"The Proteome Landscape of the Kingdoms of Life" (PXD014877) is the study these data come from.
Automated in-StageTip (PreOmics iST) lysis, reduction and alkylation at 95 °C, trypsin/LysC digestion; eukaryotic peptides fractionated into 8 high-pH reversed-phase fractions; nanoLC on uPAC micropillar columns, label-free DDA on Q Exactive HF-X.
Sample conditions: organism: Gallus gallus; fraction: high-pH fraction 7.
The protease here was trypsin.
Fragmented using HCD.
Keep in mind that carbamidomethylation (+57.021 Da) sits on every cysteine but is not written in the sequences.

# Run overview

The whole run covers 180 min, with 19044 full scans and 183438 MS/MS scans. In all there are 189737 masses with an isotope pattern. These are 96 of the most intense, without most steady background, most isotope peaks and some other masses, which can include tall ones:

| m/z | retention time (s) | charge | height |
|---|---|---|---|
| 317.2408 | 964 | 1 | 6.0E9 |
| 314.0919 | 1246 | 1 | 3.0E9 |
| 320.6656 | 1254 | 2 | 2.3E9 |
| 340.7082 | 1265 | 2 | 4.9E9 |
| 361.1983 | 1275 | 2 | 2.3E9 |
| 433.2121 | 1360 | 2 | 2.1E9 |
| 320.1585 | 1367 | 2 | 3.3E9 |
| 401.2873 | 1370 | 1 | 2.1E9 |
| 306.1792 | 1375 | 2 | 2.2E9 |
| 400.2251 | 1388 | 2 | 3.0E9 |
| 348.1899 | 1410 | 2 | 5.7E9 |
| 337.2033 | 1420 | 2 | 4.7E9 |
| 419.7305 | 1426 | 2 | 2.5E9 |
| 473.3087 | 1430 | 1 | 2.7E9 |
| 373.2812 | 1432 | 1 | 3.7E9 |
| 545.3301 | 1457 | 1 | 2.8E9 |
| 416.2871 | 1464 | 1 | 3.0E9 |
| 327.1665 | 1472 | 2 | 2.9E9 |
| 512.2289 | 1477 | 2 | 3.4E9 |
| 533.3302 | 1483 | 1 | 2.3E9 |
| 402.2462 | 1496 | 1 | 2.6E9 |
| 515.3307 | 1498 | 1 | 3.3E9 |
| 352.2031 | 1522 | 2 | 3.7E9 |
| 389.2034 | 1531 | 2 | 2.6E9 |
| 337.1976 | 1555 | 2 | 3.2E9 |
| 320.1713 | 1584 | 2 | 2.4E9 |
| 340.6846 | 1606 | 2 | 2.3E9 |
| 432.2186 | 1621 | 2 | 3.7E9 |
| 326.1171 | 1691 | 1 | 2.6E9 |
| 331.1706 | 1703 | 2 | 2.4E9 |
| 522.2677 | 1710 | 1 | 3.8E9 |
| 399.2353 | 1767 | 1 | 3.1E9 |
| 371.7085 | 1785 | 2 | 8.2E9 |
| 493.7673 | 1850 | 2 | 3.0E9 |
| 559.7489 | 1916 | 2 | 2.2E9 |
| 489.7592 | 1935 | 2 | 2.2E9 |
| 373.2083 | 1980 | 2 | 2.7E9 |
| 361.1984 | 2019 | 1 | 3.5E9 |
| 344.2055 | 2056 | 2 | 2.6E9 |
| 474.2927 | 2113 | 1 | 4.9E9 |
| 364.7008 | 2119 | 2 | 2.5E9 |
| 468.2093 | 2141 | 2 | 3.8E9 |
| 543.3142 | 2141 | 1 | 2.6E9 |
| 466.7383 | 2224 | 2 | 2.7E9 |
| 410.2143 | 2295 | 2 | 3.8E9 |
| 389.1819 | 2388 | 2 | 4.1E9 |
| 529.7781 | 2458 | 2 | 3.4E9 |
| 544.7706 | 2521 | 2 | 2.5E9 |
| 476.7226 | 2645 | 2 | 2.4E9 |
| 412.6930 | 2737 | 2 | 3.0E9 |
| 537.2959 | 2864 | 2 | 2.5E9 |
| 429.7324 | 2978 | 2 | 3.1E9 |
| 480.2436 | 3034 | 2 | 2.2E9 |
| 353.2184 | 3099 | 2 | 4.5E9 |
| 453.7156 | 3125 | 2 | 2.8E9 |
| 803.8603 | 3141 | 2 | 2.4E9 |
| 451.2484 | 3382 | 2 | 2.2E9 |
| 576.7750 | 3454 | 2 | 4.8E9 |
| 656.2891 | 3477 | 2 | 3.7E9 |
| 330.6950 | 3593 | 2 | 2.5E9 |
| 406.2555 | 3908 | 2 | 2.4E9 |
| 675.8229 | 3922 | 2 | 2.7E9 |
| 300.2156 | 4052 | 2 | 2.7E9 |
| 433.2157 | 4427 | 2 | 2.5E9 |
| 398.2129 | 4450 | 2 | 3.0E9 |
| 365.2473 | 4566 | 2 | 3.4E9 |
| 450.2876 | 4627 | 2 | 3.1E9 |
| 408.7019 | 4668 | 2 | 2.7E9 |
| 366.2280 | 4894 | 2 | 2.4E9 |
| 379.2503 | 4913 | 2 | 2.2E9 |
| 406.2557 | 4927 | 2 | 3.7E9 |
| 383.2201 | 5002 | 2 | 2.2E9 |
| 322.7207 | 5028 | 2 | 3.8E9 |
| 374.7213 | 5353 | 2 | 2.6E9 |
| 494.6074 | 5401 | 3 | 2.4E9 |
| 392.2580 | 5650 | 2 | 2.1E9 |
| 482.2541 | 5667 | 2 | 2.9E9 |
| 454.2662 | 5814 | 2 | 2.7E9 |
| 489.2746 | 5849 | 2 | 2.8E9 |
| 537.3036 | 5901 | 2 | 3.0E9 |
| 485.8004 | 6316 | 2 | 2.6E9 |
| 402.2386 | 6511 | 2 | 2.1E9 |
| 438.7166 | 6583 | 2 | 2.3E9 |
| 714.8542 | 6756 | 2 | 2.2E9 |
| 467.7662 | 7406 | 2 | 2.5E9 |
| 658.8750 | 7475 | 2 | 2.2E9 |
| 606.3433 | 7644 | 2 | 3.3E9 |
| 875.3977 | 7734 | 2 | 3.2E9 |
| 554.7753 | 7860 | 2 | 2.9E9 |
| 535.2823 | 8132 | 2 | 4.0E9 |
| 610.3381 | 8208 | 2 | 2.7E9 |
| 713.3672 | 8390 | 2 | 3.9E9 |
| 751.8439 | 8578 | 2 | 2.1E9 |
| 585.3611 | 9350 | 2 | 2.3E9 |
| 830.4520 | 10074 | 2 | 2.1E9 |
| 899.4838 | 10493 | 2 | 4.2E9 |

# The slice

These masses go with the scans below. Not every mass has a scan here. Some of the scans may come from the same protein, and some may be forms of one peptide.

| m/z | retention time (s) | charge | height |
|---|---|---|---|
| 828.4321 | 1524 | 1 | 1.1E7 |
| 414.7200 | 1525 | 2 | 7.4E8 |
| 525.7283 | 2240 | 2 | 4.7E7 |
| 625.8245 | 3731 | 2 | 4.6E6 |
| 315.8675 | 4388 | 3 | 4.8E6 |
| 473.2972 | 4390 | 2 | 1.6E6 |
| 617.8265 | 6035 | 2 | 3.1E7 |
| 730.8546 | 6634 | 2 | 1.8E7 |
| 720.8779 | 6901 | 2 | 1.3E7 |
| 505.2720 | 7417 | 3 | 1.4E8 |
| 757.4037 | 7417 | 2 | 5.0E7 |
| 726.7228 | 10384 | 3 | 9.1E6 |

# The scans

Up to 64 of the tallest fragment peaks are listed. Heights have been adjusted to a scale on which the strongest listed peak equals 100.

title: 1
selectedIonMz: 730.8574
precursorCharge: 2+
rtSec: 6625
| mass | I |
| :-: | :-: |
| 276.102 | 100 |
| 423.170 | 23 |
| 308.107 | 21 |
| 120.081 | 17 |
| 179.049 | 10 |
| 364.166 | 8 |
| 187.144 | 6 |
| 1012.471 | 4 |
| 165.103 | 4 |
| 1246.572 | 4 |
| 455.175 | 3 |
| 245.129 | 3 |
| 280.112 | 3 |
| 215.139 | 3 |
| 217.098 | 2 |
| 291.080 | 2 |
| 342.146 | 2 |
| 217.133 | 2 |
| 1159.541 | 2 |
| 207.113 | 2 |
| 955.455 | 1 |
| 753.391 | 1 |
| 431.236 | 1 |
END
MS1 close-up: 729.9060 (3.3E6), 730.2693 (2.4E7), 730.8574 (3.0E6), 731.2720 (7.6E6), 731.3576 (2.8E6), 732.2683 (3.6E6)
Match: TLSFGSDLNYSTR
How sure: high
Peaks accounted for:
Imm-F: 120.081
a2: 187.144
b2: 215.139
y6: 753.391
y8: 955.455
y9: 1012.471
y10: 1159.541
y11: 1246.572

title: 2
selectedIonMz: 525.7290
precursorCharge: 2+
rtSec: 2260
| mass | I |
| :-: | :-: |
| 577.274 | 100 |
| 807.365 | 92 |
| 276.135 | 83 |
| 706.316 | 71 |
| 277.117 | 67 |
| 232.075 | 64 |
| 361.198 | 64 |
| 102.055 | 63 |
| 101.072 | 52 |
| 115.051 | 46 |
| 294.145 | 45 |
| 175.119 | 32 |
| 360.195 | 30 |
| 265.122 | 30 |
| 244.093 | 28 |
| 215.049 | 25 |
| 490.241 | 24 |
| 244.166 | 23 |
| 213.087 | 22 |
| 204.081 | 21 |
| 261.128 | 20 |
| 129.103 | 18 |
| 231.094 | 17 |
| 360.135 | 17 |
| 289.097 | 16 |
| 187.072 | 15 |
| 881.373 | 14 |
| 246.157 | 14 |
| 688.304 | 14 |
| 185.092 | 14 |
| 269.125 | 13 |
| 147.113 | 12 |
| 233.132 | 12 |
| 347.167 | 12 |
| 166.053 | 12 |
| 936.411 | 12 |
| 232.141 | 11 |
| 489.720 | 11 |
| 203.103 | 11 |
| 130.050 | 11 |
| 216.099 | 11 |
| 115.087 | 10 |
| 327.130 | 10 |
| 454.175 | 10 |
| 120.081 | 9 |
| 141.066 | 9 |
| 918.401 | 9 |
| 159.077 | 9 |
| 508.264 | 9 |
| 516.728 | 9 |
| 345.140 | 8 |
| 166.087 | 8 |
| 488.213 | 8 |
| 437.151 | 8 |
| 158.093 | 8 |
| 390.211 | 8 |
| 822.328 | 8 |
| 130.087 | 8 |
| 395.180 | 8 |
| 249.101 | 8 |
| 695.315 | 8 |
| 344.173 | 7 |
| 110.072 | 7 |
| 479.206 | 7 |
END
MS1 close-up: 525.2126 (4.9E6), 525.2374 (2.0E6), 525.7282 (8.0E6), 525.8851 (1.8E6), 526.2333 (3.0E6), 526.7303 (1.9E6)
Match: GGETESEWR
How sure: very high
Peaks accounted for:
Imm-E: 102.055
b2: 115.051
y1-NH3: 158.093
y1: 175.119
a3: 216.099
b3: 244.093
b4-H2O: 327.130
y2-NH3: 344.173
b4: 345.140
y2: 361.198
y6-H2O^2: 395.180
y8-H2O^2: 488.213
y3: 490.241
p-H2O^2: 516.728
y4: 577.274
y5-H2O: 688.304
y5: 706.316
y6: 807.365
y7-H2O: 918.401
y7: 936.411

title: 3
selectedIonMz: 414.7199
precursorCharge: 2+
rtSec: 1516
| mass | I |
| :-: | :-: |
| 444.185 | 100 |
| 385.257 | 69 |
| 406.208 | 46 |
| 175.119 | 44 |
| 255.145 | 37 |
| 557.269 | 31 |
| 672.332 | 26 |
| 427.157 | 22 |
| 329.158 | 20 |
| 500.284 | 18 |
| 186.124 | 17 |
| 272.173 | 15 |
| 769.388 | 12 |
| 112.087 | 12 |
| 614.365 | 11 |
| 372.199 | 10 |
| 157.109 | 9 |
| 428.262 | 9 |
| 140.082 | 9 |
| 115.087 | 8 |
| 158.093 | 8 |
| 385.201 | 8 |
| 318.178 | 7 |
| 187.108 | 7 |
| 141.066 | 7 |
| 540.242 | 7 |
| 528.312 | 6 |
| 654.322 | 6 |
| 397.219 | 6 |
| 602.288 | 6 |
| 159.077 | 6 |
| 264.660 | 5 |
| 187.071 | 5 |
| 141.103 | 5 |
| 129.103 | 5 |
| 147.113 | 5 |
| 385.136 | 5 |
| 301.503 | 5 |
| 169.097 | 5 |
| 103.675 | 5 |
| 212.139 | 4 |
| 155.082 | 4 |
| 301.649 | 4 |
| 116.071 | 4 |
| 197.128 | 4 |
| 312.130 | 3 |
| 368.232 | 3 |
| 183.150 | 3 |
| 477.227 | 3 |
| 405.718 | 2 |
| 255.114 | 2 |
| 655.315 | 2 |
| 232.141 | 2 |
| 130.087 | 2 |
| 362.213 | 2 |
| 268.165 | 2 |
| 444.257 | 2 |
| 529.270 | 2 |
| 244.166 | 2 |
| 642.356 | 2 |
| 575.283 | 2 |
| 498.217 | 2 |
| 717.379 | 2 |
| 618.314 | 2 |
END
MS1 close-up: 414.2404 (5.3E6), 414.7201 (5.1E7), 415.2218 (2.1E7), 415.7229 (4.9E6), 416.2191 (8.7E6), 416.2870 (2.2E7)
Match: RGDDLPR
How sure: very high
Peaks accounted for:
Imm-R-NH3: 112.087
y1-H2O: 157.109
y1-NH3: 158.093
y1: 175.119
y2-NH3: 255.145
y2: 272.173
b3-NH3: 312.130
b3: 329.158
y3-NH3: 368.232
y3: 385.257
p-H2O^2: 405.718
p-NH3^2: 406.208
b4-NH3: 427.157
b4: 444.185
y4: 500.284
a5: 529.270
b5-NH3: 540.242
b5: 557.269
b6: 654.322
y6: 672.332

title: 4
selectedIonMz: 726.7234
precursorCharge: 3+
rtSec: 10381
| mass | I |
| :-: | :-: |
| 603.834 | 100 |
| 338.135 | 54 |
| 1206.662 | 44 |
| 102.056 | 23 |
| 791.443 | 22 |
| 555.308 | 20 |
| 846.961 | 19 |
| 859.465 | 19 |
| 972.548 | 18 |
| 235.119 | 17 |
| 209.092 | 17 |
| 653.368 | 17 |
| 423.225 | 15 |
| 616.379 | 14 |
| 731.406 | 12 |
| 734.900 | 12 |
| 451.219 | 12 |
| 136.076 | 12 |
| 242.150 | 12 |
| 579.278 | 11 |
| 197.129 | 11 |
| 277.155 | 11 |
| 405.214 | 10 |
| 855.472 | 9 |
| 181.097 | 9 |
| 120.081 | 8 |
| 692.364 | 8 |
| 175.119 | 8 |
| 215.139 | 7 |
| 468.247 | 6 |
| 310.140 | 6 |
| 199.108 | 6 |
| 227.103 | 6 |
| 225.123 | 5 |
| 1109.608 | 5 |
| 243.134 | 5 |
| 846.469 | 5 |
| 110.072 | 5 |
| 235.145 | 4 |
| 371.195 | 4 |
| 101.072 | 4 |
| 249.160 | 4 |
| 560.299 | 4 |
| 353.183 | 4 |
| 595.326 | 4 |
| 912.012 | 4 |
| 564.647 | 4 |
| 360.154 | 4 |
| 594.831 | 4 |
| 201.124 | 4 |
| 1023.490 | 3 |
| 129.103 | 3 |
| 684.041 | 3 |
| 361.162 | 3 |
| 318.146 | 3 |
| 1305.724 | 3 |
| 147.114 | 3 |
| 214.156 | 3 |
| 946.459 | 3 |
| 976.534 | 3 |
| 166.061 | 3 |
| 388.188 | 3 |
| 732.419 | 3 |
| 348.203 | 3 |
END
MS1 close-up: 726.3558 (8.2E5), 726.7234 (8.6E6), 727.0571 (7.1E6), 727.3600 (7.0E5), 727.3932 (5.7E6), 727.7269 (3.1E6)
Match: EPELQLYVPHLQN(+0.98)NTILR
How sure: very high
Peaks accounted for:
Imm-Q: 101.072
a1: 102.056
Imm-H: 110.072
Imm-Y: 136.076
y1: 175.119
int(VP): 197.129
a2: 199.108
b2-H2O: 209.092
int(LQ-CO): 214.156
int(TI): 215.139
int(EL-H2O): 225.123
b2: 227.103
int(PH): 235.119
int(LQ): 242.150
int(EL): 243.134
int(LY-CO): 249.160
int(LY): 277.155
b3-H2O: 338.135
int(PHL): 348.203
int(ELQ-H2O): 353.183
int(ELQ): 371.195
int(QLY): 405.214
b4-H2O: 451.219
int(PELQ): 468.247
y9^2: 555.308
b5-H2O: 579.278
y10-H2O^2: 594.831
y10-NH3^2: 595.326
y10^2: 603.834
y5: 616.379
y11^2: 653.368
b6-H2O: 692.364
y6: 731.406
y12^2: 734.900
y13^2: 791.443
y14-H2O^2: 846.469
y14-NH3^2: 846.961
y14^2: 855.472
y7: 859.465
y15^2: 912.012
y8: 972.548
y16^2: 976.534
y9: 1109.608
y10: 1206.662
y11: 1305.724

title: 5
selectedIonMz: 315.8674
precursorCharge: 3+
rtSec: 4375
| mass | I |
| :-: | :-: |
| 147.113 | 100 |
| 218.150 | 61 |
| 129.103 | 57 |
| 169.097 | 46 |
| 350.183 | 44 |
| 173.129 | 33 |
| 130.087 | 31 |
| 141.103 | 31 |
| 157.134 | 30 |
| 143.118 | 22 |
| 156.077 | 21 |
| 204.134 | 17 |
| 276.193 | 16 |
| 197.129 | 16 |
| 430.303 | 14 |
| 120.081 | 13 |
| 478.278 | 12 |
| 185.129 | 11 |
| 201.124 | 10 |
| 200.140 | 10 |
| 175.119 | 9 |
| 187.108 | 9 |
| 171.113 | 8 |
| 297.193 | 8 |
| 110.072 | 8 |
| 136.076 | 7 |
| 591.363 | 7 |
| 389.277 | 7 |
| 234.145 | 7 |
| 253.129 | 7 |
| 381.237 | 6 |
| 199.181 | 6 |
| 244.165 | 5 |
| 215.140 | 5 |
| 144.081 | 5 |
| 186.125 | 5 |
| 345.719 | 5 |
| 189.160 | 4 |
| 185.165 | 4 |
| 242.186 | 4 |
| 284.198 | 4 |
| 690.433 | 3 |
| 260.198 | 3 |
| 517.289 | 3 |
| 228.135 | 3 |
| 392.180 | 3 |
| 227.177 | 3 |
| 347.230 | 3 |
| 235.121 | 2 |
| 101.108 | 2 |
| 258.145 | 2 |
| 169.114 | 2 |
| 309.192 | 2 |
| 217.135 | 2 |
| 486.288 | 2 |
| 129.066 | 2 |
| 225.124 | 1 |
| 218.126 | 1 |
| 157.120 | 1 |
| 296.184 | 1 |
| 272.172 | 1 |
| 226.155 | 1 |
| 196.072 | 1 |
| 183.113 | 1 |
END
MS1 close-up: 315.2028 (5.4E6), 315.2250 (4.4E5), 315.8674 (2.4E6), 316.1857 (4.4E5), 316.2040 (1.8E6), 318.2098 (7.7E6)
Match: ALAVIKPPH
How sure: very high
Peaks accounted for:
Imm-K: 101.108
Imm-H: 110.072
y1: 156.077
a2: 157.134
b2: 185.129
y2-H2O: 235.121
y2: 253.129
int(LAV): 284.198
y5^2: 296.184
y6^2: 345.719
y3: 350.183
y7^2: 381.237
y4: 478.278
y5: 591.363
y6: 690.433

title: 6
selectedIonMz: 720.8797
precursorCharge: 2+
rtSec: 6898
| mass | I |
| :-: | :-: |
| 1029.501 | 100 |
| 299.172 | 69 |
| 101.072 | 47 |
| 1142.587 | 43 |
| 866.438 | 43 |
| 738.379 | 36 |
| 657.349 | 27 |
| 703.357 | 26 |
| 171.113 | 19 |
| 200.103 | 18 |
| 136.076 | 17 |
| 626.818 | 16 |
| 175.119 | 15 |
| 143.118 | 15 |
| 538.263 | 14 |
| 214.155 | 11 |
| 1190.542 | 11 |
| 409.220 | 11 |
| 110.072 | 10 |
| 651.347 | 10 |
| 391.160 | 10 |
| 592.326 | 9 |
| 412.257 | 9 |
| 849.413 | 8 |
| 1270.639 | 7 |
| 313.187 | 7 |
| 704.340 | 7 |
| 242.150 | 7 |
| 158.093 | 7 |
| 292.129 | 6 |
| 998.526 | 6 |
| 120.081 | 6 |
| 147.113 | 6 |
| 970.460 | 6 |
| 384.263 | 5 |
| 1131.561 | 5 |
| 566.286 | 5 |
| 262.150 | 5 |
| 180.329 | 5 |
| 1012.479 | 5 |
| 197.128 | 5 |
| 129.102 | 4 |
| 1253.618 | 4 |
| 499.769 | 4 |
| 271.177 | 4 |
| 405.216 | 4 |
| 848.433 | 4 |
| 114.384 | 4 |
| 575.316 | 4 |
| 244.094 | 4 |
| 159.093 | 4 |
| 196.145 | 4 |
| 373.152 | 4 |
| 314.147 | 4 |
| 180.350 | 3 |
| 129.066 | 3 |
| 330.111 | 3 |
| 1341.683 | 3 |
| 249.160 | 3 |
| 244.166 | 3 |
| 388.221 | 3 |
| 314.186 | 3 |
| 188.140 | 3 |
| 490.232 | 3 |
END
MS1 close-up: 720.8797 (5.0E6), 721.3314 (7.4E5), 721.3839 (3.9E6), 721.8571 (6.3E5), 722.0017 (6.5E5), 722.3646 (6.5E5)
Match: VAQIYQSIEFSR
How sure: very high
Peaks accounted for:
Imm-Q: 101.072
Imm-F: 120.081
Imm-Y: 136.076
a2: 143.118
y1-NH3: 158.093
b2: 171.113
y1: 175.119
int(AQ): 200.103
int(QI-CO): 214.155
int(QI): 242.150
y2: 262.150
a3: 271.177
int(YQ): 292.129
b3: 299.172
int(AQI): 313.187
a4: 384.263
int(QIY): 405.216
y3: 409.220
b4: 412.257
y4: 538.263
b5: 575.316
y10-H2O^2: 626.818
y5: 651.347
y6: 738.379
y7-H2O: 848.433
y7-NH3: 849.413
y7: 866.438
y8-NH3: 1012.479
y8: 1029.501
y9: 1142.587
y10-NH3: 1253.618
y10: 1270.639
y11: 1341.683

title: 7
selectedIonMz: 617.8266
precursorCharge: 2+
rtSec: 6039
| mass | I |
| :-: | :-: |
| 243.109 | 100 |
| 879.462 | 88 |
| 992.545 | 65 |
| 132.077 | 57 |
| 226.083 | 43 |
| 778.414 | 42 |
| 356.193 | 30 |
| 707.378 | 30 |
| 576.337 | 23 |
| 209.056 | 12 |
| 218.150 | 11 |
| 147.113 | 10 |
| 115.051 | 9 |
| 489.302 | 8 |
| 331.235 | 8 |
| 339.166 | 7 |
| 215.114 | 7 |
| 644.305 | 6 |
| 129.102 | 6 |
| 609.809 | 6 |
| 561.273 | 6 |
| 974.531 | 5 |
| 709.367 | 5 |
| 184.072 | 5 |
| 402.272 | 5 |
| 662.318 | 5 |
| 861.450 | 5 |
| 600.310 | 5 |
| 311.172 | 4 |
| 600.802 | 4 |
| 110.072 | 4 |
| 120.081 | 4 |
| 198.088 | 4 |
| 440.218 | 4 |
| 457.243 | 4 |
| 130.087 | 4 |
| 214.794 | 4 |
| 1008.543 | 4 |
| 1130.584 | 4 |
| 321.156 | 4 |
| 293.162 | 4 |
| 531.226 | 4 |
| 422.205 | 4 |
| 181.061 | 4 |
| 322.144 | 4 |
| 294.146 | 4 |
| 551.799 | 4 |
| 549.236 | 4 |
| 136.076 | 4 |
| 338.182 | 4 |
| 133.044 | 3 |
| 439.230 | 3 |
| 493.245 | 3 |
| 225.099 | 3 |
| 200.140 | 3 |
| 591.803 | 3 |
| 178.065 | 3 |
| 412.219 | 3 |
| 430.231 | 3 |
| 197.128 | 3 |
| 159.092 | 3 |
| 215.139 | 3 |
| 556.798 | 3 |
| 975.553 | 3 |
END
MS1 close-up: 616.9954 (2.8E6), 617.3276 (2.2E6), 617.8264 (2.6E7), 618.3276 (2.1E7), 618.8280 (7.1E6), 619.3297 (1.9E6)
Match: NQLTAMSSALAK
How sure: very high
Peaks accounted for:
y1-H2O: 129.102
y1-NH3: 130.087
y1: 147.113
int(LT-H2O): 197.128
y2-H2O: 200.140
a2: 215.114
int(LT): 215.139
y2: 218.150
b2-H2O: 225.099
b2-NH3: 226.083
b2: 243.109
y3: 331.235
b3-H2O: 338.182
b3-NH3: 339.166
b3: 356.193
y4: 402.272
b4-H2O: 439.230
b4-NH3: 440.218
b4: 457.243
y5: 489.302
y11-H2O^2: 551.799
y6: 576.337
y7: 707.378
y8: 778.414
y9-H2O: 861.450
y9: 879.462
y10-H2O: 974.531
y10: 992.545

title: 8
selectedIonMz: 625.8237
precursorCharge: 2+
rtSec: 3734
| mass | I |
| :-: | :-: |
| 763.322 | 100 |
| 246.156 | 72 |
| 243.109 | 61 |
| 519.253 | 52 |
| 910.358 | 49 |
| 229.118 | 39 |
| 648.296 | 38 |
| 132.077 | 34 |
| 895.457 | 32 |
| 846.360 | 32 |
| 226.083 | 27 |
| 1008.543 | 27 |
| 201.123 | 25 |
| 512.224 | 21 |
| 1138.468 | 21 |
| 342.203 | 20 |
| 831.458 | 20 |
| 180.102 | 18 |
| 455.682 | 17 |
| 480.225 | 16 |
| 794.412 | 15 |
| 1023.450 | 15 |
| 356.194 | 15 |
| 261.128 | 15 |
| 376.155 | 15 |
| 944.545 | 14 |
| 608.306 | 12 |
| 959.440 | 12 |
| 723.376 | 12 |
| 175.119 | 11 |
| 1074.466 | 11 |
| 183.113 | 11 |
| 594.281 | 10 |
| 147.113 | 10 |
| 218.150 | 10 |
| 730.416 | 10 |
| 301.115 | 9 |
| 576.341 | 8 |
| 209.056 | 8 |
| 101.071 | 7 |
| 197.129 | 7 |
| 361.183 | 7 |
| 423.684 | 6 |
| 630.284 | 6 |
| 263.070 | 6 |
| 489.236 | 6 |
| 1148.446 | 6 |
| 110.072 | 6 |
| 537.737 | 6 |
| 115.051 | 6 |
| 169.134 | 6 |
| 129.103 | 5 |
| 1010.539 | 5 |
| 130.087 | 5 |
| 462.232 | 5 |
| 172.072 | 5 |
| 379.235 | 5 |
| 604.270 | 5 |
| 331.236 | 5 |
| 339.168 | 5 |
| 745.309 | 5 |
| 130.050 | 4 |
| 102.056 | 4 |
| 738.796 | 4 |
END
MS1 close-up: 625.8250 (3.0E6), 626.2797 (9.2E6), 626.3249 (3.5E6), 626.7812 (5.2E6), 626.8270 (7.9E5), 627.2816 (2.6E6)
Compared with scan 7, the neutral mass is about 15.99 Da heavier. Recurring here: that scan's b2, b3, y1, y2, y3 and y6. Moved by the same mass: scan 7's y7 to 723.376, y8 to 794.412, y9 to 895.457, y10 to 1008.543.
Match: NQLTAM(+15.99)SSALAK
How sure: high
Peaks accounted for:
Imm-Q: 101.071
y1-H2O: 129.103
y1-NH3: 130.087
y1: 147.113
y2-NH3: 201.123
y2: 218.150
b2-NH3: 226.083
b2: 243.109
y3: 331.236
b3-NH3: 339.168
b3: 356.194
y6: 576.341
y7: 723.376
y8-CH4SO: 730.416
y8: 794.412
y9-CH4SO: 831.458
y9: 895.457
y10-CH4SO: 944.545
y10: 1008.543
Probably mixed in: LDLM(+15.99)DEGTDAR/2 at m/z 626.28, with y1 175.119, b2 229.118, y2 246.156, b3 342.203, y3 361.183, y4 462.232, b4 489.236, y5 519.253, b5 604.270, y6 648.296, y7 763.322, y8 910.358, y9 1023.450, y10 1138.468

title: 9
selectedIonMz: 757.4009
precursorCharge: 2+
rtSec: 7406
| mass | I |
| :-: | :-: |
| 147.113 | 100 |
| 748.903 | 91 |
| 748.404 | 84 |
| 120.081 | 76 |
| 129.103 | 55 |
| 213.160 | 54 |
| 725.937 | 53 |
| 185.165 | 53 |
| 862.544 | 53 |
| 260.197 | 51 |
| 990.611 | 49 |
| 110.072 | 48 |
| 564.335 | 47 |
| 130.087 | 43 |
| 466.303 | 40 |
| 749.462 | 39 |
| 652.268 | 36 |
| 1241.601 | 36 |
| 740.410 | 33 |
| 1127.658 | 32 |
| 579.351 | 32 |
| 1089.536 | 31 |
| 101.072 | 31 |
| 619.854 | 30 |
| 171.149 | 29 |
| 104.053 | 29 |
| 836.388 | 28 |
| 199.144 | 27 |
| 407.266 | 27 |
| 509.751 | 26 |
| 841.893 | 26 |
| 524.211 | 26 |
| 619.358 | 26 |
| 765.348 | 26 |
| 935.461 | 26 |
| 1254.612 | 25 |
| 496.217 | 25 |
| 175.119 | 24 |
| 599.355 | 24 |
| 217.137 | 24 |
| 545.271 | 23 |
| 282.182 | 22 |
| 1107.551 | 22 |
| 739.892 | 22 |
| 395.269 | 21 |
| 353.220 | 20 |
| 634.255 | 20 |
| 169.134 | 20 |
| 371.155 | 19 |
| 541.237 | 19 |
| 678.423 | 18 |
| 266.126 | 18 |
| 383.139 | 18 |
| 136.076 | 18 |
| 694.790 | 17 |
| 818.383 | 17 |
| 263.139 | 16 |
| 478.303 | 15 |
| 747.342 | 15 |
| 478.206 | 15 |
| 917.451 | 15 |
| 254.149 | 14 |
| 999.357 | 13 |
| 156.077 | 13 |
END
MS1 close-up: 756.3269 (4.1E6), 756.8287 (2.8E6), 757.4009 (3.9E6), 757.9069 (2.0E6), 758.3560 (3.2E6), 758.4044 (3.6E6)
Match: EEQHQLAVTAFLK
How sure: very high
Peaks accounted for:
Imm-Q: 101.072
Imm-H: 110.072
Imm-F: 120.081
y1-H2O: 129.103
y1-NH3: 130.087
y1: 147.113
y2: 260.197
int(QH): 266.126
y3: 407.266
y4: 478.303
a4: 496.217
b9-H2O^2: 509.751
b4: 524.211
b10-H2O^2: 545.271
y10^2: 564.335
y5: 579.351
y11-H2O^2: 619.358
y11-NH3^2: 619.854
b5-H2O: 634.255
b5: 652.268
y6: 678.423
b6-H2O: 747.342
p-H2O^2: 748.404
p-H2O^2 M+1: 748.903
y7: 749.462
b6: 765.348
b7-H2O: 818.383
b7: 836.388
y8: 862.544
b8-H2O: 917.451
b8: 935.461
y9: 990.611
b10-H2O: 1089.536
b10: 1107.551
y10: 1127.658
b11: 1254.612

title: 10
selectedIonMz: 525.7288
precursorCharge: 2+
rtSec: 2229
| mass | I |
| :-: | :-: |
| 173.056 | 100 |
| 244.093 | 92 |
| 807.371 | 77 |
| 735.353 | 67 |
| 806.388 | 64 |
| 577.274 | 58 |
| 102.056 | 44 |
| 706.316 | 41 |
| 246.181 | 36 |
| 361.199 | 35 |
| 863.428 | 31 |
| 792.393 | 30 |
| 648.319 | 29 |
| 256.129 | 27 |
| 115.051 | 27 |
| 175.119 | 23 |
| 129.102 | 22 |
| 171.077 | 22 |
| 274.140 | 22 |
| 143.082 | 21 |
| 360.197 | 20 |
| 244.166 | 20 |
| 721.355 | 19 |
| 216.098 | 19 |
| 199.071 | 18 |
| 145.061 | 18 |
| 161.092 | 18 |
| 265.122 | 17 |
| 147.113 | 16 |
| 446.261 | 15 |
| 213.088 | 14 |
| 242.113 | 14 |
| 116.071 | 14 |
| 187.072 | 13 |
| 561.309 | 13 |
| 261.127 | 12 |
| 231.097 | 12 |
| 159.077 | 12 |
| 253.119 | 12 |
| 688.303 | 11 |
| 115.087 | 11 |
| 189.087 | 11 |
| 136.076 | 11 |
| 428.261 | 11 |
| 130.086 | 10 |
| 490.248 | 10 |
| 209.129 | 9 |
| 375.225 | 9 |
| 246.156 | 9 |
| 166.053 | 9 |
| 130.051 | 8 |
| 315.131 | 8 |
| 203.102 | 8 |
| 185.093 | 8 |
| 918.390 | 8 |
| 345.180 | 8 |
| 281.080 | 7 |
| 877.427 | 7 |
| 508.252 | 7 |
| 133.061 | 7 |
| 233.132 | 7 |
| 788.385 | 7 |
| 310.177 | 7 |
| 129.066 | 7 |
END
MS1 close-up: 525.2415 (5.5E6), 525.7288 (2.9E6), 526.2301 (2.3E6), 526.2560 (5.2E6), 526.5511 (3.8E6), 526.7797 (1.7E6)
The same precursor as scan 2. Shared peaks include scan 2's b2, b3, y1, y2, y4, y5 and y6.
Match: GGETESEWR
How sure: very high
Peaks accounted for:
Imm-E: 102.056
b2: 115.051
y1: 175.119
a3: 216.098
b3: 244.093
y2: 361.199
y4: 577.274
y5-H2O: 688.303
y5: 706.316
y6: 807.371
y7-H2O: 918.390

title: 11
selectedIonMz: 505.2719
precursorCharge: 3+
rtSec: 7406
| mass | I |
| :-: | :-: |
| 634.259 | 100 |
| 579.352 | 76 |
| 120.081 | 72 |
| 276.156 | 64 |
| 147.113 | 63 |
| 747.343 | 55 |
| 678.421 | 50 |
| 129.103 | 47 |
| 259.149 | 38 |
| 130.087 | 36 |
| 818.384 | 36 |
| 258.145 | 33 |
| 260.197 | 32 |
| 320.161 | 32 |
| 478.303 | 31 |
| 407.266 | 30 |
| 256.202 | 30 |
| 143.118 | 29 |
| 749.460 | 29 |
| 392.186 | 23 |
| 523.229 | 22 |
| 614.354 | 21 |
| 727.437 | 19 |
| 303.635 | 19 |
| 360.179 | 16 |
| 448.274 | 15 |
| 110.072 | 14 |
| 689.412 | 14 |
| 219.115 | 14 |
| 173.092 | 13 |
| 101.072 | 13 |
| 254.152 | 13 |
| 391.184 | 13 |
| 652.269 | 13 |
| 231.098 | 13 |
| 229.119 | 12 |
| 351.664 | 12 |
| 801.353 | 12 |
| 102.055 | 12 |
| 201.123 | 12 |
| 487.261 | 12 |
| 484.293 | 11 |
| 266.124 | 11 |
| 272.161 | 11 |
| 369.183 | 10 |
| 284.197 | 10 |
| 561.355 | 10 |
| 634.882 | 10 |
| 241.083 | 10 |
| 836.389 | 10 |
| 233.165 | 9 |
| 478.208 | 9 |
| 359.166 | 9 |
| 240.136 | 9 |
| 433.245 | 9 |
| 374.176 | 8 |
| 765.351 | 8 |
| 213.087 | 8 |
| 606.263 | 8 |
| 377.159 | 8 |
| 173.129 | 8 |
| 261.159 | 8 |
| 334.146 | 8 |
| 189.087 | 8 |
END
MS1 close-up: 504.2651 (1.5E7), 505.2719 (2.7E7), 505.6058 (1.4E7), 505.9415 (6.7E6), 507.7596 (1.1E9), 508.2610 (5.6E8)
The same neutral mass as scan 9, at another charge and at about the same time. The peaks in common include scan 9's b7, y1, y2, y3, y4, y5, y6 and y7.
Match: EEQHQLAVTAFLK
How sure: very high
Peaks accounted for:
Imm-Q: 101.072
a1: 102.055
Imm-H: 110.072
Imm-F: 120.081
y1-H2O: 129.103
y1-NH3: 130.087
y1: 147.113
int(TA): 173.092
int(VT-CO): 173.129
int(VT): 201.123
int(AF): 219.115
a2: 231.098
int(FL-CO): 233.165
b2-H2O: 241.083
int(AVT-H2O): 254.152
y2: 260.197
int(FL): 261.159
int(QH): 266.124
int(AVT): 272.161
int(LAV): 284.197
int(TAF): 320.161
b6-H2O^2: 374.176
y3: 407.266
int(TAFL): 433.245
y4: 478.303
int(EQHQ): 523.229
y5: 579.352
b5-H2O: 634.259
b5: 652.269
y6: 678.421
b6-H2O: 747.343
y7: 749.460
b6: 765.351
b7-H2O: 818.384
b7: 836.389

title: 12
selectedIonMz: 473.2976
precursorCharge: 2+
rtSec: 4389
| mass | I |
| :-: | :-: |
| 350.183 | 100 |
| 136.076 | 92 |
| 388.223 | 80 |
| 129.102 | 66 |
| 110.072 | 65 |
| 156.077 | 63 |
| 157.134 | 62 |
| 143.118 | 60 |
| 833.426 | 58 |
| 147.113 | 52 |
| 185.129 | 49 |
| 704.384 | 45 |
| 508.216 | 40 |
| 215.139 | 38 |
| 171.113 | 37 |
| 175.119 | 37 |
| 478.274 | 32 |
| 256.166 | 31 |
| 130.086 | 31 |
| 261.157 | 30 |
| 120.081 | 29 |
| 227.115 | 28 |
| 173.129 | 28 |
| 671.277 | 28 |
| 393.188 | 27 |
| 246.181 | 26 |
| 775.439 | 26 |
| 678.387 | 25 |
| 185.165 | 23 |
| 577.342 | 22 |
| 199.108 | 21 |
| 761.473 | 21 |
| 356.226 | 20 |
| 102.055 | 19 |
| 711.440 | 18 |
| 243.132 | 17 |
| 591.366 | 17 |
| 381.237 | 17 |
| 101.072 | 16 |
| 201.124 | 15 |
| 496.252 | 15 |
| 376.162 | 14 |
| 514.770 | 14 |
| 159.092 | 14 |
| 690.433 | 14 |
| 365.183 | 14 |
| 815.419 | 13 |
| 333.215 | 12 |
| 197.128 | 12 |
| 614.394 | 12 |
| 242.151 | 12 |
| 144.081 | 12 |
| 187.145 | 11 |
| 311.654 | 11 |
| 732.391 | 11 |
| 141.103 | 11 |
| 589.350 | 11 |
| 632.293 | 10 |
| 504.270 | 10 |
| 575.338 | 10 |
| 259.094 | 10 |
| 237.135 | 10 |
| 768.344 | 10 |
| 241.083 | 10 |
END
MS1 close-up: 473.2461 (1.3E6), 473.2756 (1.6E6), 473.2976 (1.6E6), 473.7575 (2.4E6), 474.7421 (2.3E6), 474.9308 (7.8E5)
Same neutral mass as scan 5, in a different charge state and at about the same time. Shared peaks include scan 5's b2, y1, y3, y4, y5, y6 and y7^2.
Match: ALAVIKPPH
How sure: very high
Peaks accounted for:
Imm-H: 110.072
y1: 156.077
a2: 157.134
b2: 185.129
b3: 256.166
y3: 350.183
y7^2: 381.237
y4: 478.274
y5: 591.366
y6: 690.433
y7: 761.473

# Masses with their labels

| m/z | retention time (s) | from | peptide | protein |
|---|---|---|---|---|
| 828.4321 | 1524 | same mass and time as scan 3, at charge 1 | RGDDLPR | EIF3A |
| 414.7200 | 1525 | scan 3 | RGDDLPR | EIF3A |
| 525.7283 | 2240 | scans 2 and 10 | GGETESEWR | EIF3A |
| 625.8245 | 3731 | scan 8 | NQLTAM(+15.99)SSALAK | EIF3A |
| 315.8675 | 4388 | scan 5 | ALAVIKPPH | EIF3A |
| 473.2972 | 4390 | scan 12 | ALAVIKPPH | EIF3A |
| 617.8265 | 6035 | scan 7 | NQLTAMSSALAK | EIF3A |
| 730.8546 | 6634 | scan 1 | TLSFGSDLNYSTR | EIF3A |
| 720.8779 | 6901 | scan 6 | VAQIYQSIEFSR | EIF3A |
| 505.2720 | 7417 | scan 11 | EEQHQLAVTAFLK | EIF3A |
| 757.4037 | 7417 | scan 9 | EEQHQLAVTAFLK | EIF3A |
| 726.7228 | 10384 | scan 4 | EPELQLYVPHLQN(+0.98)NTILR | EIF3A |

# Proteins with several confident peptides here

- Scans 1, 2, 3, 4, 5, 6, 7, 8, 9, 10, 11 and 12: 8 peptides of Eukaryotic translation initiation factor 3 subunit A (EIF3A, A0A8V0XE72). These scans cover residues 421-438, 443-454, 490-502, 521-541, 547-559, 903-911 and 933-939 of its 1394 residues.